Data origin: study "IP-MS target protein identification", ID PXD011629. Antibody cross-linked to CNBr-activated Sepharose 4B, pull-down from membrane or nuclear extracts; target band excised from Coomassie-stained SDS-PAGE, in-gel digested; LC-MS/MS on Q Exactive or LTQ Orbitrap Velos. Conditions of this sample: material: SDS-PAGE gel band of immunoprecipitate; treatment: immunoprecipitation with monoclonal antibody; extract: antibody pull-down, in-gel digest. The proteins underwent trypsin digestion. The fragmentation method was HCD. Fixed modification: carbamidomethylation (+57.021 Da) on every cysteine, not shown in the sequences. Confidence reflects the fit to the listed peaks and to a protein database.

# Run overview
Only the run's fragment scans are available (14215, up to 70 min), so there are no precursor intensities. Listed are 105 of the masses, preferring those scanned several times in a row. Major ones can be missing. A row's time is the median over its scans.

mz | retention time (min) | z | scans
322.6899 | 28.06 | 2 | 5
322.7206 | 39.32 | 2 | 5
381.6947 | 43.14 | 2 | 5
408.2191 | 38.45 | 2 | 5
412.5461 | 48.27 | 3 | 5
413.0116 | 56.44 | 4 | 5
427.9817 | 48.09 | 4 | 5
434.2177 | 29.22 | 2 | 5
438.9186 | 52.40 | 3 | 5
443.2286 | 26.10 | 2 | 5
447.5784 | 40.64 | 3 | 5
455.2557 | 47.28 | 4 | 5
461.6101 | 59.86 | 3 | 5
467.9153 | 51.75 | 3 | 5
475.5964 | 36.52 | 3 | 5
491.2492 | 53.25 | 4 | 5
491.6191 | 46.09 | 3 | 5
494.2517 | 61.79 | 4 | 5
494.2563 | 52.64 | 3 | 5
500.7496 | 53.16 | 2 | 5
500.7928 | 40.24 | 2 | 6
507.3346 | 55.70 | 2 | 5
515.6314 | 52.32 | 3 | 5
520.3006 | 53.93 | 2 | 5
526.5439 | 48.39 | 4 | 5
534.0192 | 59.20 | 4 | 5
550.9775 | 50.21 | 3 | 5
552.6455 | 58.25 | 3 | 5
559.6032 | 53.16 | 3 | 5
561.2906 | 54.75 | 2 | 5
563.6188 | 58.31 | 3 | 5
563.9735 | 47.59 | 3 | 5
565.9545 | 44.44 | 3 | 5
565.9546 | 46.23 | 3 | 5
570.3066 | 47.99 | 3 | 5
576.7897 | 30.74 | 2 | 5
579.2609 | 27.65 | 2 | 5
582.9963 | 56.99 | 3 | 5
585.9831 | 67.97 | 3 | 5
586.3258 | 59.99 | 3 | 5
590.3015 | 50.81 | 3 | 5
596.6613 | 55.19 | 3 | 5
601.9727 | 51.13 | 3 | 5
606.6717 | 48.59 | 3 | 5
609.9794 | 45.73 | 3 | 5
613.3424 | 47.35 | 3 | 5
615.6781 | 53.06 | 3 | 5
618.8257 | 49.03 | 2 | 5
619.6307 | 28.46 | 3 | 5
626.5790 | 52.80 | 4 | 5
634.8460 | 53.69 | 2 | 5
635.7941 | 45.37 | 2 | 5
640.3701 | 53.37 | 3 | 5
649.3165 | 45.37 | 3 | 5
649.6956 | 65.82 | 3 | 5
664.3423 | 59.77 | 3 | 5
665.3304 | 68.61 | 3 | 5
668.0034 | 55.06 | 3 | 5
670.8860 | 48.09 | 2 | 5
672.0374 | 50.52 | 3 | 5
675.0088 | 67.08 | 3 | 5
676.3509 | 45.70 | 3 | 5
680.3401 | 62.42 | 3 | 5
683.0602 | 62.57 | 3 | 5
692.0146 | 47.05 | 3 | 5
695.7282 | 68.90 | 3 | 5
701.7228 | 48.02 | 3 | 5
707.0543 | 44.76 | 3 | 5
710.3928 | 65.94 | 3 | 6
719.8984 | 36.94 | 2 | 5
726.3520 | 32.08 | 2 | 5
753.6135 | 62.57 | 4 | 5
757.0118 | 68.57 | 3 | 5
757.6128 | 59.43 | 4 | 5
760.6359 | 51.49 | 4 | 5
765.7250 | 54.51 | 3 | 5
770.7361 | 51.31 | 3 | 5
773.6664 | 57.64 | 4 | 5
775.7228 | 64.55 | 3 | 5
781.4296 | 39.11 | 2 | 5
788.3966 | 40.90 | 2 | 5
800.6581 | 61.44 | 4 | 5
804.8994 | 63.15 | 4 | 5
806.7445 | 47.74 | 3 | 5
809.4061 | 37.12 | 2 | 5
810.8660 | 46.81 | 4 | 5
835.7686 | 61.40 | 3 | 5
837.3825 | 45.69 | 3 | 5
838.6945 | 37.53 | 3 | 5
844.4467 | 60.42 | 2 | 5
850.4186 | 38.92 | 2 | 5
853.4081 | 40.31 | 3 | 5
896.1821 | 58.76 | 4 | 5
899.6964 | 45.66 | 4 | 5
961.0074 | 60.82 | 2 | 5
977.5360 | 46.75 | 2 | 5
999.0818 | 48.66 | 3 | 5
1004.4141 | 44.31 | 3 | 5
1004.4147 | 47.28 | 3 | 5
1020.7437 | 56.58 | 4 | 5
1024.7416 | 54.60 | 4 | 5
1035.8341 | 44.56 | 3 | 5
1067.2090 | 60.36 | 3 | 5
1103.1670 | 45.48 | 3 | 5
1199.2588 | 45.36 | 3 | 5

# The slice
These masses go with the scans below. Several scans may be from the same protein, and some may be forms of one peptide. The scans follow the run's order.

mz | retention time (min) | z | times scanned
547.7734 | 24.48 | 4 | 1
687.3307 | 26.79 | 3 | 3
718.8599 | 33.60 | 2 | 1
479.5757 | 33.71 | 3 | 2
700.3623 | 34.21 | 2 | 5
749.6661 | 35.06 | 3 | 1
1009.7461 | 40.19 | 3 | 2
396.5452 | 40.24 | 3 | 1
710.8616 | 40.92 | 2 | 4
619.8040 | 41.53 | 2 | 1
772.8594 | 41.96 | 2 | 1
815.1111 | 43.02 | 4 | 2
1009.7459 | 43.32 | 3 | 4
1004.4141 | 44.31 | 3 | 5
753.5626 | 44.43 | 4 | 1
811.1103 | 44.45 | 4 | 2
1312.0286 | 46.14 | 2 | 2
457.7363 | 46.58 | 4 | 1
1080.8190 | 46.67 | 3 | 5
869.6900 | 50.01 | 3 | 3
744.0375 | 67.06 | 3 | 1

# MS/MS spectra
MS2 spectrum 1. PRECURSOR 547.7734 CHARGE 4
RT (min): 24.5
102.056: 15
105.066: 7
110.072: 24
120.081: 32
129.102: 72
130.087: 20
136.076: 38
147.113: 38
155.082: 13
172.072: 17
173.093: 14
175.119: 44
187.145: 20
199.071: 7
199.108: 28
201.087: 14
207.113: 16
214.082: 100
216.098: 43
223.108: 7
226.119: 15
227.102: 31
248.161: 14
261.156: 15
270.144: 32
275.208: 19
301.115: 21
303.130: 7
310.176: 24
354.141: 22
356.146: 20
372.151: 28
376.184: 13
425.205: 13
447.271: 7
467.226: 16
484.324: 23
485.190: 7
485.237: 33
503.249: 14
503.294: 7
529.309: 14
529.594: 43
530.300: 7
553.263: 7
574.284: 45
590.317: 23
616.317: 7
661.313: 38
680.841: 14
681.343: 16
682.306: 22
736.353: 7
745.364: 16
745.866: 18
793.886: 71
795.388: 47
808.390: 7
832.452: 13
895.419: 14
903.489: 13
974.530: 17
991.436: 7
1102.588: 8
Suggested sequence: SQSSIVPEEEQAANKGEEKK
P(correct): 0.99
From: SWI/SNF-related matrix-associated actin-dependent regulator of chromatin subfamily E member 1 (SMARCE1, Q969G3, Homo sapiens)
Fragment assignments: 147.113 (y1); 275.208 (y2); 590.317 (y5); 832.452 (y7); 903.489 (y8); 974.530 (y9); 1102.588 (y10); 616.317 (y11++); 680.841 (y12++); 745.364 (y13++); 793.886 (y14++); 529.594 (y14+++); 216.098 (b2); 303.130 (b3); 503.249 (b5); 129.102 (y1-H2O); 130.087 (y1-NH3); 736.353 (y13-H2O++); 199.071 (b2-NH3); 372.151 (b4-H2O); 485.237 (b5-H2O); 356.146 (PEE internal); 485.190 (PEEE internal); 102.056 (immonium E); 681.343 (y12++ iso1); 745.866 (y13++ iso1)

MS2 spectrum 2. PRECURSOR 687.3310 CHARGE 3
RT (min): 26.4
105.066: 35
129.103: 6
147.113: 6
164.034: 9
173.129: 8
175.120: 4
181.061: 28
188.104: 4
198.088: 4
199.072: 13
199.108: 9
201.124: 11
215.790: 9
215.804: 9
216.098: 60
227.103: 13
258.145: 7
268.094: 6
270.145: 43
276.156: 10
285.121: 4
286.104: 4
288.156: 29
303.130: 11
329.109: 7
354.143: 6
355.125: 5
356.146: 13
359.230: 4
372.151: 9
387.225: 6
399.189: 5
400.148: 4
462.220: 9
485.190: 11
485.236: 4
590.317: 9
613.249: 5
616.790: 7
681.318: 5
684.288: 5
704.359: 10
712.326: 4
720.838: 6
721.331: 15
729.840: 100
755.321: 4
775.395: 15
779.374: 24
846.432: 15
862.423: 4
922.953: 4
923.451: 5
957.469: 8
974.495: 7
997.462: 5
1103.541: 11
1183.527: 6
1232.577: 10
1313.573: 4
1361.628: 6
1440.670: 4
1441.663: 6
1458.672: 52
Against scan 1, the neutral mass is about 128.09 Da lighter. The peaks in common include that scan's b2, b3 and y1. Shifted by that mass: that scan's y5 to 462.220 (y4 here), y7 to 704.359 (y6 here), y8 to 775.395 (y7 here), y9 to 846.432 (y8 here), y10 to 974.495 (y9 here).
Suggested sequence: SQSSIVPEEEQAANKGEEK
P(correct): 0.99
From: SWI/SNF-related matrix-associated actin-dependent regulator of chromatin subfamily E member 1 (SMARCE1, Q969G3, Homo sapiens)
Fragment assignments: 147.113 (y1); 276.156 (y2); 462.220 (y4); 590.317 (y5); 704.359 (y6); 775.395 (y7); 846.432 (y8); 974.495 (y9); 1103.541 (y10); 1232.577 (y11); 616.790 (y11++); 1361.628 (y12); 681.318 (y12++); 1458.672 (y13); 729.840 (y13++); 779.374 (y14++); 922.953 (y17++); 216.098 (b2); 303.130 (b3); 129.103 (y1-H2O); 258.145 (y2-H2O); 1440.670 (y13-H2O); 720.838 (y13-H2O++); 721.331 (y13-NH3++); 198.088 (b2-H2O); 199.072 (b2-NH3); 285.121 (b3-H2O); 286.104 (b3-NH3); 372.151 (b4-H2O); 485.236 (b5-H2O); 188.104 (a2); 173.129 (SI-CO internal); 199.108 (PE-CO internal); 201.124 (SI internal); 227.103 (PE internal); 270.145 (SSI-H2O internal); 288.156 (SSI internal); 356.146 (PEE internal); 387.225 (SSIV internal); 485.190 (PEEE internal); 613.249 (PEEEQ internal); 684.288 (PEEEQA internal); 923.451 (y17++ iso1); 1441.663 (y13-H2O iso1)

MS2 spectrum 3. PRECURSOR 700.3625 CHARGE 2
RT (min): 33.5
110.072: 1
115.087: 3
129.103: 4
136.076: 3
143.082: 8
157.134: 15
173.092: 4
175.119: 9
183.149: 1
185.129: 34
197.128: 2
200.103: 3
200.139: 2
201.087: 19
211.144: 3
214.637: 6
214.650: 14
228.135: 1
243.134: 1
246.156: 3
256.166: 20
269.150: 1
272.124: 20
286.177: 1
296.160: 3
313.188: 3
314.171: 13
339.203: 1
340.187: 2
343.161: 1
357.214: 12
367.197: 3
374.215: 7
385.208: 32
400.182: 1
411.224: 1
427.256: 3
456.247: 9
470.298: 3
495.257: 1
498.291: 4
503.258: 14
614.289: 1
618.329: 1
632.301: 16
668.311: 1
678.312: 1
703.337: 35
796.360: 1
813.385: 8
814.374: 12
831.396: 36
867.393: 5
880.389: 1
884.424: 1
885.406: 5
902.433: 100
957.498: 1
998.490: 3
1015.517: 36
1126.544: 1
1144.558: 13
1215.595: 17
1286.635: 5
Suggested sequence: IAAEIAQAEEQAR
P(correct): 0.99
From: SWI/SNF-related matrix-associated actin-dependent regulator of chromatin subfamily E member 1 (SMARCE1, Q969G3, Homo sapiens)
Fragment assignments: 175.119 (y1); 246.156 (y2); 374.215 (y3); 503.258 (y4); 632.301 (y5); 703.337 (y6); 831.396 (y7); 902.433 (y8); 1015.517 (y9); 1144.558 (y10); 1215.595 (y11); 1286.635 (y12); 185.129 (b2); 256.166 (b3); 385.208 (b4); 498.291 (b5); 614.289 (y5-H2O); 813.385 (y7-H2O); 814.374 (y7-NH3); 884.424 (y8-H2O); 885.406 (y8-NH3); 998.490 (y9-NH3); 1126.544 (y10-H2O); 367.197 (b4-H2O); 157.134 (a2); 357.214 (a4); 470.298 (a5); 115.087 (AA-CO internal); 143.082 (AA internal); 173.092 (AE-CO internal); 200.103 (AQ internal); 201.087 (AE internal); 243.134 (EI internal); 272.124 (AAE internal); 296.160 (AEI-H2O internal); 313.188 (IAQ internal); 314.171 (AEI internal); 400.182 (AQAE internal)

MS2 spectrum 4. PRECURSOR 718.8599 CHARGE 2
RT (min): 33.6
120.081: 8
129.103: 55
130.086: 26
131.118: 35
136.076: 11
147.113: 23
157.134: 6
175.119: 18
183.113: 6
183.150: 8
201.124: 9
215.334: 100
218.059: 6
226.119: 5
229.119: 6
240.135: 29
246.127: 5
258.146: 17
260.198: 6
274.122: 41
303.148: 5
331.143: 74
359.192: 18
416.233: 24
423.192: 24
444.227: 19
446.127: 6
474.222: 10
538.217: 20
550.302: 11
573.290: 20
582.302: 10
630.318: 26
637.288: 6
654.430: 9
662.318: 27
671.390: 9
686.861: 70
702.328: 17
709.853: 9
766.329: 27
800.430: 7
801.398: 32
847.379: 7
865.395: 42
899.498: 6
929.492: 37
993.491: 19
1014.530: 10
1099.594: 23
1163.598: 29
Suggested sequence: LCGLKVEVDM[+15.9949]EK
P(correct): 0.99
From: SWI/SNF-related matrix-associated actin-dependent regulator of chromatin subfamily E member 1 (SMARCE1, Q969G3, Homo sapiens)
Fragment assignments: 147.113 (y1); 423.192 (y3); 538.217 (y4); 637.288 (y5); 766.329 (y6); 865.395 (y7); 993.491 (y8); 1163.598 (y10); 582.302 (y10++); 662.318 (y11++); 274.122 (b2); 331.143 (b3); 444.227 (b4); 671.390 (b6); 800.430 (b7); 899.498 (b8); 1014.530 (b9); 129.103 (y1-H2O); 130.086 (y1-NH3); 258.146 (y2-H2O); 359.192 (y3-CH4SO); 474.222 (y4-CH4SO); 573.290 (y5-CH4SO); 702.328 (y6-CH4SO); 801.398 (y7-CH4SO); 847.379 (y7-H2O); 929.492 (y8-CH4SO); 1099.594 (y10-CH4SO); 550.302 (y10-CH4SO++); 630.318 (y11-CH4SO++); 246.127 (a2); 303.148 (a3); 416.233 (a4); 686.861 (precursor-CH4SO++); 709.853 (precursor-H2O++); 201.124 (VE-CO internal); 218.059 (CG internal); 229.119 (VE internal)

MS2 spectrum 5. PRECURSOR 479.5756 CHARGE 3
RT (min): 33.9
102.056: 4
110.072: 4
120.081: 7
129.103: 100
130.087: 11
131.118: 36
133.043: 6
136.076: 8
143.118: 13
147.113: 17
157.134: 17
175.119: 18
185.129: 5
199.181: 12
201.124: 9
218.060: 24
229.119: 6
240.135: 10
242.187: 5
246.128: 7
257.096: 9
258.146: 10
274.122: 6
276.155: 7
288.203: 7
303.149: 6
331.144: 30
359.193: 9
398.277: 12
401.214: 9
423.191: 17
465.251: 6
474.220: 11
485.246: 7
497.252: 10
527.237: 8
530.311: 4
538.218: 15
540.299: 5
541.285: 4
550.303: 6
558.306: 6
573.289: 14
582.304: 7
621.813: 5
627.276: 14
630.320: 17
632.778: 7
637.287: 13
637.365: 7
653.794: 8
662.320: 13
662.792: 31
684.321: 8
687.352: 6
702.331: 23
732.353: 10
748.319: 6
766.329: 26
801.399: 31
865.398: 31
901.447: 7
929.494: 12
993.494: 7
The same neutral mass as scan 4, in a different charge state and at about the same time. Recurring here: that scan's y3, y4, y5, y6, y7, y8, y10++ and y11++.
Suggested sequence: LCGLKVEVDM[+15.9949]EK
P(correct): 0.99
From: SWI/SNF-related matrix-associated actin-dependent regulator of chromatin subfamily E member 1 (SMARCE1, Q969G3, Homo sapiens)
Fragment assignments: 147.113 (y1); 276.155 (y2); 423.191 (y3); 538.218 (y4); 637.287 (y5); 766.329 (y6); 865.398 (y7); 993.494 (y8); 497.252 (y8++); 582.304 (y10++); 662.320 (y11++); 274.122 (b2); 331.144 (b3); 129.103 (y1-H2O); 130.087 (y1-NH3); 258.146 (y2-H2O); 359.193 (y3-CH4SO); 474.220 (y4-CH4SO); 573.289 (y5-CH4SO); 702.331 (y6-CH4SO); 748.319 (y6-H2O); 801.399 (y7-CH4SO); 929.494 (y8-CH4SO); 465.251 (y8-CH4SO++); 550.303 (y10-CH4SO++); 630.320 (y11-CH4SO++); 246.128 (a2); 303.149 (a3); 398.277 (GLKV internal); 102.056 (immonium E); 133.043 (immonium C(cam))

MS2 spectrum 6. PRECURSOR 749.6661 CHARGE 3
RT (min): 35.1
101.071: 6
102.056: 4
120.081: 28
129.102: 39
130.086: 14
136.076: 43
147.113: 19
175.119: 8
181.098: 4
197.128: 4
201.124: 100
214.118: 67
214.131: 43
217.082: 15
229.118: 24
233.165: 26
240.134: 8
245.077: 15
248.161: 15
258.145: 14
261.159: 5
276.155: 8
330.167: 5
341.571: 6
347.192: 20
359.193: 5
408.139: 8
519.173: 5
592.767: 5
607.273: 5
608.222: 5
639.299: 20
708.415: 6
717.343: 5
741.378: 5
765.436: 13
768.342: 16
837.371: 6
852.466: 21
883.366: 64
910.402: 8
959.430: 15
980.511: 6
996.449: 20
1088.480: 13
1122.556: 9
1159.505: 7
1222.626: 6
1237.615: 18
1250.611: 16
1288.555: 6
Suggested sequence: DLTDEEKQEYLN[+0.9840]EYEAEK
P(correct): 0.99
From: SWI/SNF-related matrix-associated actin-dependent regulator of chromatin subfamily E member 1 (SMARCE1, Q969G3, Homo sapiens)
Fragment assignments: 147.113 (y1); 276.155 (y2); 347.192 (y3); 639.299 (y5); 768.342 (y6); 883.366 (y7); 996.449 (y8); 1159.505 (y9); 1288.555 (y10); 837.371 (y13++); 229.118 (b2); 330.167 (b3); 959.430 (b8); 1088.480 (b9); 129.102 (y1-H2O); 130.086 (y1-NH3); 258.145 (y2-H2O); 201.124 (a2); 217.082 (TD internal); 245.077 (DE internal); 408.139 (N[+0.9840]EY internal); 101.071 (immonium Q); 102.056 (immonium E); 136.076 (immonium Y)

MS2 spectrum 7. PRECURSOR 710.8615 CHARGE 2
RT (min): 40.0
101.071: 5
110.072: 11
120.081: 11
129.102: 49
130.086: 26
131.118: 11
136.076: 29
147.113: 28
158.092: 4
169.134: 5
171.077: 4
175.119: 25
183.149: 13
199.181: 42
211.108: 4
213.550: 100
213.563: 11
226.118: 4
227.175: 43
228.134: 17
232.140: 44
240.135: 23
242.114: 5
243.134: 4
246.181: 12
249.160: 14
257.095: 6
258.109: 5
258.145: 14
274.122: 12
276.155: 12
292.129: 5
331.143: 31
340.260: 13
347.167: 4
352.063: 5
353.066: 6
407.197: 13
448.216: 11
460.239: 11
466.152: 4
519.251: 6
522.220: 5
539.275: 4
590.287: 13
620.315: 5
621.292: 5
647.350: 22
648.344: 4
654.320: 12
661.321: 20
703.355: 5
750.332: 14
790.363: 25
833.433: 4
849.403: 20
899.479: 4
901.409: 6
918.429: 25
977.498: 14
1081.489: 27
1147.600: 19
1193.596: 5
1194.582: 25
Relative to scan 5, the neutral mass is about 16.00 Da lighter. The peaks in common include scan 5's b2, b3, y1 and y2. Shifted by that mass: that scan's y3 to 407.197, y4 to 522.220, y5 to 621.292, y6 to 750.332, y7 to 849.403.
Suggested sequence: LCGLKVEVDMEK
P(correct): 0.99
From: SWI/SNF-related matrix-associated actin-dependent regulator of chromatin subfamily E member 1 (SMARCE1, Q969G3, Homo sapiens)
Fragment assignments: 147.113 (y1); 276.155 (y2); 407.197 (y3); 522.220 (y4); 621.292 (y5); 750.332 (y6); 849.403 (y7); 977.498 (y8); 1147.600 (y10); 654.320 (y11++); 274.122 (b2); 331.143 (b3); 129.102 (y1-H2O); 130.086 (y1-NH3); 258.145 (y2-H2O)

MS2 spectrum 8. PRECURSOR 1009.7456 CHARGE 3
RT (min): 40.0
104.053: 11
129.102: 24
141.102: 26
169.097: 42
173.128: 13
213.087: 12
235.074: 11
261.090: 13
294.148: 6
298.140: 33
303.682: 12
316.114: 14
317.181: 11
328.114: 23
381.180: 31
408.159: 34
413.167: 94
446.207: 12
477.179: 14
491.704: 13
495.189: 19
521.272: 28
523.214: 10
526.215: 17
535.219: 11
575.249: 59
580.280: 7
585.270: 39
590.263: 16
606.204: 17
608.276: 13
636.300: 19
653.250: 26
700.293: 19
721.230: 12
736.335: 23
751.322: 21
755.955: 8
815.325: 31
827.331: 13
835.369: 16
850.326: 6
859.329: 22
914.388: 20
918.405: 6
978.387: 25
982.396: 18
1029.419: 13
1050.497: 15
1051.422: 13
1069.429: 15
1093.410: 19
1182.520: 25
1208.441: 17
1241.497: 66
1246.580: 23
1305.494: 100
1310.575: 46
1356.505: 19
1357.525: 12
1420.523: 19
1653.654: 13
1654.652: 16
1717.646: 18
Suggested sequence: MEKGEPYM[+15.9949]SIQPAEDPDDYDDGFSM[+15.9949]K
P(correct): 0.99
From: SWI/SNF-related matrix-associated actin-dependent regulator of chromatin subfamily E member 1 (SMARCE1, Q969G3, Homo sapiens)
Fragment assignments: 294.148 (y2); 381.180 (y3); 585.270 (y5); 700.293 (y6); 815.325 (y7); 978.387 (y8); 1093.410 (y9); 1208.441 (y10); 1305.494 (y11); 653.250 (y11++); 1420.523 (y12); 1717.646 (y15); 859.329 (y15++); 261.090 (b2); 446.207 (b4); 575.249 (b5); 835.369 (b7); 982.396 (b8); 491.704 (b8++); 1069.429 (b9); 535.219 (b9++); 1182.520 (b10); 1310.575 (b11); 129.102 (y1-H2O); 317.181 (y3-CH4SO); 521.272 (y5-CH4SO); 636.300 (y6-CH4SO); 751.322 (y7-CH4SO); 914.388 (y8-CH4SO); 1029.419 (y9-CH4SO); 1653.654 (y15-CH4SO); 827.331 (y15-CH4SO++); 850.326 (y15-H2O++); 918.405 (b8-CH4SO); 1051.422 (b9-H2O); 526.215 (b9-H2O++); 1246.580 (b11-CH4SO); 1241.497 (b22-H2O++); 141.102 (PA-CO internal); 169.097 (PA internal); 213.087 (DP internal); 235.074 (M[+15.9949]S internal); 298.140 (PAE internal); 316.114 (AED internal); 328.114 (DPD internal); 408.159 (PYM[+15.9949] internal); 413.167 (PAED internal); 495.189 (PYM[+15.9949]S internal); 606.204 (PDDYD internal); 608.276 (PYM[+15.9949]SI internal); 721.230 (PDDYDD internal); 736.335 (PYM[+15.9949]SIQ internal); 104.053 (immonium M); 1654.652 (y15-CH4SO iso1)

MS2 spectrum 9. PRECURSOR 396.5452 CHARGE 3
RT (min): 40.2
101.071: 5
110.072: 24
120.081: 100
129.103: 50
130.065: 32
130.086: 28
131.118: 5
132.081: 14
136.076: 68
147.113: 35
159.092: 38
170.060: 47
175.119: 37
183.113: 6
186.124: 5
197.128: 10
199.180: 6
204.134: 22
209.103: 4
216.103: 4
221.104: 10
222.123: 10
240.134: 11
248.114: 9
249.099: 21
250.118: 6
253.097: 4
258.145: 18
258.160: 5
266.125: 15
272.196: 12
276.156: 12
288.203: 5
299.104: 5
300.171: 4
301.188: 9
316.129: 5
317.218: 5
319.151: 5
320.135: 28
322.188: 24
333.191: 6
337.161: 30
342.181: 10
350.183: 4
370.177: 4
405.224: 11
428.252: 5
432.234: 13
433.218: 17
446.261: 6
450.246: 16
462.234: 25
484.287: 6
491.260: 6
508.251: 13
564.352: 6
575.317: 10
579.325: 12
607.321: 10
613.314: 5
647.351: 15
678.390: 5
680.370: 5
Suggested sequence: QHALYIWEK
P(correct): 0.99
From: Retinoblastoma-binding protein 5 (RBBP5, Q15291, Homo sapiens)
Fragment assignments: 147.113 (y1); 276.156 (y2); 462.234 (y3); 575.317 (y4); 266.125 (b2); 337.161 (b3); 450.246 (b4); 613.314 (b5); 129.103 (y1-H2O); 130.086 (y1-NH3); 258.145 (y2-H2O); 248.114 (b2-H2O); 249.099 (b2-NH3); 319.151 (b3-H2O); 320.135 (b3-NH3); 432.234 (b4-H2O); 433.218 (b4-NH3); 101.071 (a1); 209.103 (HA internal); 300.171 (IW internal); 316.129 (WE internal); 322.188 (HAL internal); 110.072 (immonium H); 136.076 (immonium Y); 159.092 (immonium W)

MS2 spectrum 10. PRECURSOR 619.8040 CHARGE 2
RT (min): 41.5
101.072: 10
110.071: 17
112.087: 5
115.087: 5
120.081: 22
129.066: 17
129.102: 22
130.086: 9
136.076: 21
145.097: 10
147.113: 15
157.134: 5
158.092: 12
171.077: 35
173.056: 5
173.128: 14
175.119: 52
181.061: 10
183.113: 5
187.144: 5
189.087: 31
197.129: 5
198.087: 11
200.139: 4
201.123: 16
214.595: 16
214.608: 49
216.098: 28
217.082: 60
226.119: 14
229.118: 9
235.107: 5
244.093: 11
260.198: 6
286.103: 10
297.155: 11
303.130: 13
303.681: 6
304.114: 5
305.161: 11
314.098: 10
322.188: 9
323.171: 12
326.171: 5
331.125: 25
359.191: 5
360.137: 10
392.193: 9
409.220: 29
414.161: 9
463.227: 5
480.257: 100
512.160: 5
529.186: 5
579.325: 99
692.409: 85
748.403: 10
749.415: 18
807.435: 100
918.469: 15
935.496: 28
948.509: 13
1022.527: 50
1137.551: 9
Suggested sequence: TDSQDLVASFR
P(correct): 0.99
From: Retinoblastoma-binding protein 5 (RBBP5, Q15291, Homo sapiens)
Fragment assignments: 175.119 (y1); 322.188 (y2); 409.220 (y3); 480.257 (y4); 579.325 (y5); 692.409 (y6); 807.435 (y7); 935.496 (y8); 1022.527 (y9); 1137.551 (y10); 217.082 (b2); 304.114 (b3); 158.092 (y1-NH3); 305.161 (y2-NH3); 392.193 (y3-NH3); 463.227 (y4-NH3); 918.469 (y8-NH3); 286.103 (b3-H2O); 414.161 (b4-H2O); 529.186 (b5-H2O); 189.087 (a2); 198.087 (SQ-H2O internal); 201.123 (DL-CO internal); 216.098 (SQ internal); 229.118 (DL internal); 235.107 (SF internal); 244.093 (QD internal); 331.125 (DSQ internal); 101.072 (immonium Q); 112.087 (immonium R-NH3); 120.081 (immonium F)

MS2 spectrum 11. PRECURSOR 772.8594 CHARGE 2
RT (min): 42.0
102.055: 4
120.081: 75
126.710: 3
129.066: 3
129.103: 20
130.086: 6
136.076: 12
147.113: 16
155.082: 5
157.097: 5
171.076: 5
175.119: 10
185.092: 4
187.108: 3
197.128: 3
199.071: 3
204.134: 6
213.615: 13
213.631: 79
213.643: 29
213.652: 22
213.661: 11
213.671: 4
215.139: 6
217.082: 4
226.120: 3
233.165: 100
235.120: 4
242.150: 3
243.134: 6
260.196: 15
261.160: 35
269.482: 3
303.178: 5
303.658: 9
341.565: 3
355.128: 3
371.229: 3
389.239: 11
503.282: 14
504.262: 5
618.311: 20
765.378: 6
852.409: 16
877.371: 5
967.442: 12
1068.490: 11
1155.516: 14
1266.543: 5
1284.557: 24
Suggested sequence: FLESTDSFN[+0.9840]NELK
P(correct): 0.55
Not ruled out: FLESTDSFNN[+0.9840]ELK, 0.45
The fragments leave the site open.
From: SWI/SNF-related matrix-associated actin-dependent regulator of chromatin subfamily E member 1 (SMARCE1, Q969G3, Homo sapiens)
Fragment assignments, taking the likeliest candidate: 147.113 (y1); 260.196 (y2); 389.239 (y3); 503.282 (y4); 618.311 (y5); 765.378 (y6); 852.409 (y7); 967.442 (y8); 1068.490 (y9); 1155.516 (y10); 1284.557 (y11); 261.160 (b2); 129.103 (y1-H2O); 130.086 (y1-NH3); 371.229 (y3-H2O); 1266.543 (y11-H2O); 233.165 (a2); 199.071 (ES-H2O internal); 215.139 (LE-CO internal); 217.082 (ES internal); 243.134 (LE internal); 102.055 (immonium E); 120.081 (immonium F)

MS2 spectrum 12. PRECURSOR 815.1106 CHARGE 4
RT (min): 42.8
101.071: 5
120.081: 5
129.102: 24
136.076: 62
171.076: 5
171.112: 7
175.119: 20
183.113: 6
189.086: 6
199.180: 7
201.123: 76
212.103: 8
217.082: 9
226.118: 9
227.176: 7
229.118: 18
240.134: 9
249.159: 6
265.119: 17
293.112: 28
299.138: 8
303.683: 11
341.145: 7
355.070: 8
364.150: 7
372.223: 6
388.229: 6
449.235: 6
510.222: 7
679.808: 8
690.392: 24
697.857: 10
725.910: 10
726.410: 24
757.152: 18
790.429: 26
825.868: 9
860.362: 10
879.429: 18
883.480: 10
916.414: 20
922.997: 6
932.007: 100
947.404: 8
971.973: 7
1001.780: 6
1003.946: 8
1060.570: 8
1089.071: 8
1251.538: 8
Suggested sequence: DLTDEEKQEYLNEYEAEKIEYN[+0.9840]ESM[+15.9949]K
P(correct): 0.55
From: SWI/SNF-related matrix-associated actin-dependent regulator of chromatin subfamily E member 1 (SMARCE1, Q969G3, Homo sapiens), if the peptide is right
Fragment assignments: 510.222 (y4); 679.808 (y11++); 825.868 (y13++); 947.404 (y15++); 1003.946 (y16++); 229.118 (b2); 1251.538 (b10); 129.102 (y1-H2O); 364.150 (y3-NH3); 201.123 (a2); 101.071 (immonium Q); 136.076 (immonium Y)

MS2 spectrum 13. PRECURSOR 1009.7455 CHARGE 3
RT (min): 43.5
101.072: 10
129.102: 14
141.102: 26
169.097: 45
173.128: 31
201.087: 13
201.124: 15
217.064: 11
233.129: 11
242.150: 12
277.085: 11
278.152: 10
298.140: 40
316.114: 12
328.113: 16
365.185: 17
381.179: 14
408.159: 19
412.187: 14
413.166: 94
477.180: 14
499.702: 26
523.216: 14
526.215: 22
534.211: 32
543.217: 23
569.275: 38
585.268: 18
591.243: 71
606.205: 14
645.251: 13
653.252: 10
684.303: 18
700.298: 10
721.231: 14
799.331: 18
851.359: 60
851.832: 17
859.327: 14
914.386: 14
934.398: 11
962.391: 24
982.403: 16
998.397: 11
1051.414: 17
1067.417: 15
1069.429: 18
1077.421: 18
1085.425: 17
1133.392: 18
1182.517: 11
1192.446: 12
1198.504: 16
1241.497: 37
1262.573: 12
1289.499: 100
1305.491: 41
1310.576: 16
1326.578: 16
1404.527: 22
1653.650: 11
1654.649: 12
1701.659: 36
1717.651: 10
Suggested sequence: M[+15.9949]EKGEPYM[+15.9949]SIQPAEDPDDYDDGFSMK
P(correct): 0.99
From: SWI/SNF-related matrix-associated actin-dependent regulator of chromatin subfamily E member 1 (SMARCE1, Q969G3, Homo sapiens)
Fragment assignments: 278.152 (y2); 365.185 (y3); 569.275 (y5); 684.303 (y6); 799.331 (y7); 962.391 (y8); 1077.421 (y9); 1192.446 (y10); 1289.499 (y11); 645.251 (y11++); 1404.527 (y12); 1701.659 (y15); 277.085 (b2); 591.243 (b5); 851.359 (b7); 998.397 (b8); 499.702 (b8++); 1085.425 (b9); 543.217 (b9++); 1198.504 (b10); 1326.578 (b11); 129.102 (y1-H2O); 934.398 (b8-CH4SO); 1067.417 (b9-H2O); 534.211 (b9-H2O++); 1262.573 (b11-CH4SO); 141.102 (PA-CO internal); 169.097 (PA internal); 173.128 (SI-CO internal); 201.087 (AE internal); 201.124 (SI internal); 242.150 (IQ internal); 298.140 (PAE internal); 316.114 (AED internal); 328.113 (DPD internal); 408.159 (PYM[+15.9949] internal); 413.166 (PAED internal); 606.205 (PDDYD internal); 721.231 (PDDYDD internal); 101.072 (immonium Q)

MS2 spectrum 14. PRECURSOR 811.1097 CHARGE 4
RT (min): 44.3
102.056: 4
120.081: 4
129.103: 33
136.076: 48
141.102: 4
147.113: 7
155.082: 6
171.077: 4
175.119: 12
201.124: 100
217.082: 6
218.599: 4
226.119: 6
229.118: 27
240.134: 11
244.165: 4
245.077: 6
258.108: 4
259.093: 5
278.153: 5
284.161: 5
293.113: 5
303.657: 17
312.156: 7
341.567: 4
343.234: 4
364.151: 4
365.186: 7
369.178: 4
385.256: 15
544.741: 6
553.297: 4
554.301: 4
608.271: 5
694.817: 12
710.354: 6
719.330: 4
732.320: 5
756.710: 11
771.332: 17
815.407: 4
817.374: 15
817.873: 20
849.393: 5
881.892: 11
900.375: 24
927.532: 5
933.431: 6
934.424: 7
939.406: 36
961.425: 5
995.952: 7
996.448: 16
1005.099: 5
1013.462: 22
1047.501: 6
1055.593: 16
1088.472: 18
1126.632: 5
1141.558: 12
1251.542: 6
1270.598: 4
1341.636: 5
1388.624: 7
Compared with scan 6, this peptide measures about 994.43 Da heavier. Recurring here: that scan's b2, b9 and y1. Moved by the same mass: scan 6's y2 to 1270.598 (y10 here), y3 to 1341.636 (y11 here).
Suggested sequence: DLTDEEKQEYLN[+0.9840]EYEAEKIEYNESMK
P(correct): 0.98
From: SWI/SNF-related matrix-associated actin-dependent regulator of chromatin subfamily E member 1 (SMARCE1, Q969G3, Homo sapiens)
Fragment assignments: 147.113 (y1); 278.153 (y2); 365.186 (y3); 608.271 (y5); 771.332 (y6); 900.375 (y7); 1013.462 (y8); 1141.558 (y9); 1270.598 (y10); 1341.636 (y11); 817.374 (y13++); 881.892 (y14++); 939.406 (y15++); 995.952 (y16++); 1005.099 (y24+++); 229.118 (b2); 1088.472 (b9); 544.741 (b9++); 1251.542 (b10); 129.103 (y1-H2O); 312.156 (b3-H2O); 201.124 (a2); 217.082 (TD internal); 245.077 (DE internal); 258.108 (QE internal); 259.093 (EE internal); 293.113 (EY internal); 364.151 (YEA internal); 102.056 (immonium E); 136.076 (immonium Y); 817.873 (y13++ iso1); 996.448 (y16++ iso1)

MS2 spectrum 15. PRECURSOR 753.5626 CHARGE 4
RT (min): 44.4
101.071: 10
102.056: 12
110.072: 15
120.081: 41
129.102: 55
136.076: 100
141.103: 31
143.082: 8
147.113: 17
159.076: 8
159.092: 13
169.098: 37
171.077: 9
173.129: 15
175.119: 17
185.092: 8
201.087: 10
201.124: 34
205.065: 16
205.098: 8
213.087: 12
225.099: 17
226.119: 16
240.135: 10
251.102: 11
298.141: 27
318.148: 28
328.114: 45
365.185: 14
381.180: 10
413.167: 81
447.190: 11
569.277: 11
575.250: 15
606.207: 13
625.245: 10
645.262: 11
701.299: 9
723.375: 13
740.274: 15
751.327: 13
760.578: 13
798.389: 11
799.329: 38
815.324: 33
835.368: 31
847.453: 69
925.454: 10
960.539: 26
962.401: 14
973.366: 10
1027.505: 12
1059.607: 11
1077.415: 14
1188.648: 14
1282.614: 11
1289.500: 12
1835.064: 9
Relative to scan 13, this peptide measures about 15.99 Da lighter. Shared peaks include that scan's y3, y5, y7, y8, y9, y11 and y11++. Shifted by that mass: scan 13's b5 to 575.250, b7 to 835.368.
Suggested sequence: MEKGEPYM[+15.9949]SIQPAEDPDDYDDGFSMK
P(correct): 0.90
From: SWI/SNF-related matrix-associated actin-dependent regulator of chromatin subfamily E member 1 (SMARCE1, Q969G3, Homo sapiens)
Fragment assignments: 147.113 (y1); 365.185 (y3); 569.277 (y5); 799.329 (y7); 962.401 (y8); 1077.415 (y9); 1289.500 (y11); 645.262 (y11++); 575.250 (b5); 835.368 (b7); 129.102 (y1-H2O); 298.141 (PAE internal); 328.114 (DPD internal); 413.167 (PAED internal); 447.190 (GEPY internal); 606.207 (PDDYD internal); 625.245 (PAEDPD internal); 101.071 (immonium Q); 102.056 (immonium E); 120.081 (immonium F); 136.076 (immonium Y)

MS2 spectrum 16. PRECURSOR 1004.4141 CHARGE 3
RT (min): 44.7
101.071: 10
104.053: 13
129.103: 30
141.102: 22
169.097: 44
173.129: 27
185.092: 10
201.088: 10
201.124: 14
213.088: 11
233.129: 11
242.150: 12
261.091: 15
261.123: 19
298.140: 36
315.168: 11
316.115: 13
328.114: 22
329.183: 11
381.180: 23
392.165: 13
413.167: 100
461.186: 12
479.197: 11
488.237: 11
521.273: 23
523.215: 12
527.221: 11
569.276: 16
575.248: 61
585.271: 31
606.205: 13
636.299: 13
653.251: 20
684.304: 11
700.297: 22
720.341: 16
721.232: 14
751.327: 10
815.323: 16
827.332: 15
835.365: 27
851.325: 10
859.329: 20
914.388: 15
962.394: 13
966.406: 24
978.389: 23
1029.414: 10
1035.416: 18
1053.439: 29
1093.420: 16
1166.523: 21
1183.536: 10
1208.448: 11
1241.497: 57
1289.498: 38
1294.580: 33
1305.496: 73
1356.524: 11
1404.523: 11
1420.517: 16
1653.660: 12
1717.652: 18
Against scan 13, the neutral mass is about 15.99 Da lighter. Moved by the same mass: that scan's b2 to 261.091, b5 to 575.248, b7 to 835.365.
Suggested sequence: MEKGEPYMSIQPAEDPDDYDDGFSM[+15.9949]K
P(correct): 0.99
From: SWI/SNF-related matrix-associated actin-dependent regulator of chromatin subfamily E member 1 (SMARCE1, Q969G3, Homo sapiens)
Fragment assignments: 381.180 (y3); 585.271 (y5); 700.297 (y6); 815.323 (y7); 978.389 (y8); 1093.420 (y9); 1208.448 (y10); 1305.496 (y11); 653.251 (y11++); 1420.517 (y12); 1717.652 (y15); 859.329 (y15++); 261.091 (b2); 575.248 (b5); 835.365 (b7); 966.406 (b8); 1053.439 (b9); 527.221 (b9++); 1166.523 (b10); 1294.580 (b11); 129.103 (y1-H2O); 521.273 (y5-CH4SO); 636.299 (y6-CH4SO); 751.327 (y7-CH4SO); 914.388 (y8-CH4SO); 1029.414 (y9-CH4SO); 1241.497 (y11-CH4SO); 1356.524 (y12-CH4SO); 1653.660 (y15-CH4SO); 827.332 (y15-CH4SO++); 141.102 (PA-CO internal); 169.097 (PA internal); 173.129 (SI-CO internal); 185.092 (DP-CO internal); 201.088 (AE internal); 201.124 (SI internal); 213.088 (DP internal); 233.129 (PY-CO internal); 242.150 (IQ internal); 261.123 (PY internal); 298.140 (PAE internal); 315.168 (EKG internal); 316.115 (AED internal); 328.114 (DPD internal); 329.183 (SIQ internal); 392.165 (PYM internal); 413.167 (PAED internal); 479.197 (PYMS internal); 606.205 (PDDYD internal); 720.341 (PYMSIQ internal); 721.232 (PDDYDD internal); 101.071 (immonium Q); 104.053 (immonium M)

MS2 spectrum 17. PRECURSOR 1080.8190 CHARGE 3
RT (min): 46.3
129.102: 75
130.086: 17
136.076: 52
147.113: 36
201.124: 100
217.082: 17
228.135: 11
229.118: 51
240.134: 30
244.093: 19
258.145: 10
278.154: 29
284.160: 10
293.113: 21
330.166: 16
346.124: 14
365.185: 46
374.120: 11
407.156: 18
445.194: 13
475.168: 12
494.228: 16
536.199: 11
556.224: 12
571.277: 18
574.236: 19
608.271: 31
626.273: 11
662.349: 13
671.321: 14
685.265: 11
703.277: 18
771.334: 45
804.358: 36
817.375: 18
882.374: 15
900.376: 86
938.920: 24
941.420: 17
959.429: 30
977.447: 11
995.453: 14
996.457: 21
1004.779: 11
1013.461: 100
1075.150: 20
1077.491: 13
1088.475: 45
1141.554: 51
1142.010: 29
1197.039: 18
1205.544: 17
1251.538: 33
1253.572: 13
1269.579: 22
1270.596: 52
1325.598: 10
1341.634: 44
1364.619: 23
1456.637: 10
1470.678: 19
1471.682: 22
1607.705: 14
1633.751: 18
Compared with scan 14, this peptide measures about 0.97 Da lighter. The peaks in common include that scan's y5, y6, y7, y8, y9, y10, y11 and y13++. Moved by the same mass, divided by the ion's charge: that scan's y15++ to 938.920, y16++ to 995.453, y24+++ to 1004.779.
Suggested sequence: DLTDEEKQEYLNEYEAEKIEYNESMK
P(correct): 0.99
From: SWI/SNF-related matrix-associated actin-dependent regulator of chromatin subfamily E member 1 (SMARCE1, Q969G3, Homo sapiens)
Fragment assignments: 147.113 (y1); 278.154 (y2); 365.185 (y3); 494.228 (y4); 608.271 (y5); 771.334 (y6); 900.376 (y7); 1013.461 (y8); 1141.554 (y9); 571.277 (y9++); 1270.596 (y10); 1341.634 (y11); 671.321 (y11++); 1470.678 (y12); 1633.751 (y13); 817.375 (y13++); 938.920 (y15++); 995.453 (y16++); 1205.544 (y19++); 1269.579 (y20++); 1004.779 (y24+++); 229.118 (b2); 330.166 (b3); 445.194 (b4); 574.236 (b5); 703.277 (b6); 959.429 (b8); 1088.475 (b9); 1251.538 (b10); 626.273 (b10++); 1364.619 (b11); 1607.705 (b13); 804.358 (b13++); 129.102 (y1-H2O); 130.086 (y1-NH3); 882.374 (y7-H2O); 1253.572 (y10-NH3); 1197.039 (y19-NH3++); 1325.598 (y21-NH3++); 556.224 (b5-H2O); 685.265 (b6-H2O); 941.420 (b8-H2O); 201.124 (a2); 1075.150 (precursor-NH3+++); 217.082 (TD internal); 228.135 (LN internal); 240.134 (EK-H2O internal); 244.093 (NE internal); 258.145 (EK internal); 293.113 (EY internal); 346.124 (TDE internal); 374.120 (DEE internal); 407.156 (NEY internal); 475.168 (TDEE internal); 536.199 (NEYE internal); 136.076 (immonium Y); 1471.682 (y12 iso1)

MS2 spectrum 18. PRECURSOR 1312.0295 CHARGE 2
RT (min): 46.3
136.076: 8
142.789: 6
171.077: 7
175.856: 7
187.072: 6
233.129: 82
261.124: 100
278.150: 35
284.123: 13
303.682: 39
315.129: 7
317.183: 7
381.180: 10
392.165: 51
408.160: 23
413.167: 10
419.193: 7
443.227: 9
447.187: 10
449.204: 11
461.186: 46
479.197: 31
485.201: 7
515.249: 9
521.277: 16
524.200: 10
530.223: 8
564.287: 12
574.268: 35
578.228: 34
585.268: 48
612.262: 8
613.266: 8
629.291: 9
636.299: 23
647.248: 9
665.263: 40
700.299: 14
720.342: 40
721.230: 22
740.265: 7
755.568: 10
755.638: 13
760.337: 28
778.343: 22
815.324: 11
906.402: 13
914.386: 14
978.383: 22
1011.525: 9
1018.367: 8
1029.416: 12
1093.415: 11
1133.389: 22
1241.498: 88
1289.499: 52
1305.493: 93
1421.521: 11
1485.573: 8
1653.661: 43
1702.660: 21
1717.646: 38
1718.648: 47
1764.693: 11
Against scan 16, the neutral mass is about 388.18 Da lighter. Recurring here: that scan's y3, y5, y6, y7, y8, y9, y11 and y15. Shifted by that mass: that scan's b5 to 187.072 (b2 here), b7 to 447.187 (b4 here), b8 to 578.228 (b5 here), b9 to 665.263 (b6 here), b10 to 778.343 (b7 here).
Suggested sequence: GEPYMSIQPAEDPDDYDDGFSM[+15.9949]K
P(correct): 0.99
From: SWI/SNF-related matrix-associated actin-dependent regulator of chromatin subfamily E member 1 (SMARCE1, Q969G3, Homo sapiens)
Fragment assignments: 381.180 (y3); 585.268 (y5); 700.299 (y6); 815.324 (y7); 978.383 (y8); 1093.415 (y9); 1305.493 (y11); 1717.646 (y15); 187.072 (b2); 284.123 (b3); 447.187 (b4); 578.228 (b5); 665.263 (b6); 778.343 (b7); 906.402 (b8); 317.183 (y3-CH4SO); 636.299 (y6-CH4SO); 914.386 (y8-CH4SO); 1029.416 (y9-CH4SO); 1241.498 (y11-CH4SO); 1485.573 (y13-CH4SO); 1653.661 (y15-CH4SO); 647.248 (b6-H2O); 760.337 (b7-H2O); 419.193 (a4); 392.165 (PYM internal); 413.167 (PAED internal); 479.197 (PYMS internal); 720.342 (PYMSIQ internal); 721.230 (PDDYDD internal); 136.076 (immonium Y); 1718.648 (y15 iso1)

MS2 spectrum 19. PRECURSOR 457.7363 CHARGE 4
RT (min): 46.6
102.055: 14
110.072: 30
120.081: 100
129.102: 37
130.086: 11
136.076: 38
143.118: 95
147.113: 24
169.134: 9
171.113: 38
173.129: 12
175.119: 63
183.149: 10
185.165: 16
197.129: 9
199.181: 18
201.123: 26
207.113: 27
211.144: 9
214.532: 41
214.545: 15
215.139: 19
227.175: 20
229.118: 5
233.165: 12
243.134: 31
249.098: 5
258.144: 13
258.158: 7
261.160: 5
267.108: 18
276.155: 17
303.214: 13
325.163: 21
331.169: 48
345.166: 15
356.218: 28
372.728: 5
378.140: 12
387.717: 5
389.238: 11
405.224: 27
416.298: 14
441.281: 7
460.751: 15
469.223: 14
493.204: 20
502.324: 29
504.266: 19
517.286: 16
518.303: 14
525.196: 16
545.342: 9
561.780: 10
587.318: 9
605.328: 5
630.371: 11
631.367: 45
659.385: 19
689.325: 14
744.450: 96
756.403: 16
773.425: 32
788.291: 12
Suggested sequence: KFLESTDSFNNELKR
P(correct): 0.99
From: SWI/SNF-related matrix-associated actin-dependent regulator of chromatin subfamily E member 1 (SMARCE1, Q969G3, Homo sapiens)
Fragment assignments: 175.119 (y1); 303.214 (y2); 416.298 (y3); 545.342 (y4); 659.385 (y5); 773.425 (y6); 460.751 (y7++); 504.266 (y8++); 561.780 (y9++); 518.303 (b4); 605.328 (b5); 756.403 (y6-NH3); 258.158 (b2-H2O); 587.318 (b5-H2O); 102.055 (immonium E); 120.081 (immonium F)

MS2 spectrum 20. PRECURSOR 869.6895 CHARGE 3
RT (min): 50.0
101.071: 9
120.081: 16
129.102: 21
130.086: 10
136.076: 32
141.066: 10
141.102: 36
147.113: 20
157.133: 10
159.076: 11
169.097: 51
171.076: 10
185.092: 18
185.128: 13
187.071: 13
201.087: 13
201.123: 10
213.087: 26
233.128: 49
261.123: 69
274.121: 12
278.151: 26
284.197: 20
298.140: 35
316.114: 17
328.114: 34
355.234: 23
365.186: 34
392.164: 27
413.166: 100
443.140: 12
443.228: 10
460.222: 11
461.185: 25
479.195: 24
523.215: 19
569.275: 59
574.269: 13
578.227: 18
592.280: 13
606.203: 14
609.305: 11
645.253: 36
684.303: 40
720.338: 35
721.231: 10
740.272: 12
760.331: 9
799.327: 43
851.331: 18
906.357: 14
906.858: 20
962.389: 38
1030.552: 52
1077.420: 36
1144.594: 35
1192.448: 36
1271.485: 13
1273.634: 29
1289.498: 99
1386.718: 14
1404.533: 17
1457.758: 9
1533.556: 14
Against scan 18, the neutral mass is about 16.00 Da lighter. Recurring here: that scan's b2 and b5. Shifted by that mass: that scan's y3 to 365.186, y5 to 569.275, y6 to 684.303, y7 to 799.327, y8 to 962.389.
Suggested sequence: GEPYMSIQPAEDPDDYDDGFSMK
P(correct): 0.99
From: SWI/SNF-related matrix-associated actin-dependent regulator of chromatin subfamily E member 1 (SMARCE1, Q969G3, Homo sapiens)
Fragment assignments: 147.113 (y1); 278.151 (y2); 365.186 (y3); 569.275 (y5); 684.303 (y6); 799.327 (y7); 962.389 (y8); 1077.420 (y9); 1192.448 (y10); 1289.498 (y11); 645.253 (y11++); 1404.533 (y12); 1533.556 (y13); 851.331 (y15++); 187.071 (b2); 578.227 (b5); 129.102 (y1-H2O); 130.086 (y1-NH3); 261.123 (y2-NH3); 1271.485 (y11-H2O); 906.357 (y16-H2O++); 760.331 (b7-H2O); 159.076 (a2); 141.102 (PA-CO internal); 169.097 (PA internal); 185.092 (DP-CO internal); 201.087 (AE internal); 201.123 (SI internal); 213.087 (DP internal); 298.140 (PAE internal); 316.114 (AED internal); 328.114 (DPD internal); 392.164 (PYM internal); 413.166 (PAED internal); 443.140 (DPDD internal); 460.222 (MSIQ internal); 479.195 (PYMS internal); 592.280 (PYMSI internal); 606.203 (PDDYD internal); 720.338 (PYMSIQ internal); 721.231 (PDDYDD internal); 101.071 (immonium Q); 120.081 (immonium F); 136.076 (immonium Y); 906.858 (y16-H2O++ iso1)

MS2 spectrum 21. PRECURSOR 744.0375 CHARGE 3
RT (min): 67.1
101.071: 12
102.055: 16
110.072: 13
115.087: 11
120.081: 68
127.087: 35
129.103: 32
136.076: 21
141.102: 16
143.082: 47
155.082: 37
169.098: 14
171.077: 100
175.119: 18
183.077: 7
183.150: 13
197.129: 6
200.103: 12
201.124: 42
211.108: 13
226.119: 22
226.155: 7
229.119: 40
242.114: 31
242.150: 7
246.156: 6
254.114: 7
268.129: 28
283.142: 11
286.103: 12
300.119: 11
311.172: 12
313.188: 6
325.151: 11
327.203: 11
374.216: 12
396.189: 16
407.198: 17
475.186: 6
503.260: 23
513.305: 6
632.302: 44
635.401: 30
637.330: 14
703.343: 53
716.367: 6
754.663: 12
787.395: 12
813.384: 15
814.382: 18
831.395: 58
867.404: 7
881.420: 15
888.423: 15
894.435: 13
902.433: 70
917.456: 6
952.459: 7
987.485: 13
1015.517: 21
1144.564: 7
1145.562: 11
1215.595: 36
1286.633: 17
Against scan 3, this peptide measures about 830.38 Da heavier. Recurring here: that scan's y2, y3, y4, y5, y6, y8, y10 and y12. Moved by the same mass: scan 3's b2 to 1015.517 (b9 here), b4 to 1215.595 (b11 here).
Suggested sequence: VEVDMEKIAAEIAQAEEQAR
P(correct): 0.99
From: SWI/SNF-related matrix-associated actin-dependent regulator of chromatin subfamily E member 1 (SMARCE1, Q969G3, Homo sapiens)
Fragment assignments: 175.119 (y1); 246.156 (y2); 374.216 (y3); 503.260 (y4); 632.302 (y5); 703.343 (y6); 902.433 (y8); 1144.564 (y10); 1286.633 (y12); 229.119 (b2); 831.395 (b7); 1015.517 (b9); 1215.595 (b11); 211.108 (b2-H2O); 813.384 (b7-H2O); 407.198 (b7-H2O++); 201.124 (a2); 313.188 (IAQ internal); 475.186 (EVDM internal); 101.071 (immonium Q); 102.055 (immonium E)

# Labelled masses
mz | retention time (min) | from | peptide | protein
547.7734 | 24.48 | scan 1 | SQSSIVPEEEQAANKGEEKK | SMARCE1
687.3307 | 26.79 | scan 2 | SQSSIVPEEEQAANKGEEK | SMARCE1
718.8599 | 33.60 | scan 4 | LCGLKVEVDM[+15.9949]EK | SMARCE1
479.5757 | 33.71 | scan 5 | LCGLKVEVDM[+15.9949]EK | SMARCE1
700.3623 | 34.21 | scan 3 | IAAEIAQAEEQAR | SMARCE1
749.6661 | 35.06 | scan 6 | DLTDEEKQEYLN[+0.9840]EYEAEK | SMARCE1
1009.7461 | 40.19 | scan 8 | MEKGEPYM[+15.9949]SIQPAEDPDDYDDGFSM[+15.9949]K | SMARCE1
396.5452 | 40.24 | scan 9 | QHALYIWEK | RBBP5
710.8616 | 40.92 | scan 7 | LCGLKVEVDMEK | SMARCE1
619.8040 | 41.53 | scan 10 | TDSQDLVASFR | RBBP5
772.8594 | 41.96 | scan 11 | FLESTDSFN[+0.9840]NELK (site uncertain) | SMARCE1
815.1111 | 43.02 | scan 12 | DLTDEEKQEYLNEYEAEKIEYN[+0.9840]ESM[+15.9949]K (uncertain) | SMARCE1, if the peptide is right
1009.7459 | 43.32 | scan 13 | M[+15.9949]EKGEPYM[+15.9949]SIQPAEDPDDYDDGFSMK | SMARCE1
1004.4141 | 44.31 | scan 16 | MEKGEPYMSIQPAEDPDDYDDGFSM[+15.9949]K | SMARCE1
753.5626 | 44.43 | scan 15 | MEKGEPYM[+15.9949]SIQPAEDPDDYDDGFSMK | SMARCE1
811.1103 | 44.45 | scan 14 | DLTDEEKQEYLN[+0.9840]EYEAEKIEYNESMK | SMARCE1
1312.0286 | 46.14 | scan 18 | GEPYMSIQPAEDPDDYDDGFSM[+15.9949]K | SMARCE1
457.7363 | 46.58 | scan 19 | KFLESTDSFNNELKR | SMARCE1
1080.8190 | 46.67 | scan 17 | DLTDEEKQEYLNEYEAEKIEYNESMK | SMARCE1
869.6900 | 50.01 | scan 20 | GEPYMSIQPAEDPDDYDDGFSMK | SMARCE1
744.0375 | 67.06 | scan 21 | VEVDMEKIAAEIAQAEEQAR | SMARCE1

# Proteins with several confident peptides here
- Scans 1, 2, 3, 4, 5, 6, 7, 8, 11, 13, 14, 15, 16, 17, 18, 19, 20 and 21: 11 peptides of SWI/SNF-related matrix-associated actin-dependent regulator of chromatin subfamily E member 1 (SMARCE1, Q969G3, Homo sapiens). These scans cover residues 106-131, 164-189, 258-297 and 314-333 of its 411 residues. Scan 12 may belong here too.
- Scans 9 and 10: 2 peptides of Retinoblastoma-binding protein 5 (RBBP5, Q15291, Homo sapiens). These scans cover residues 180-190 and 273-281 of its 538 residues.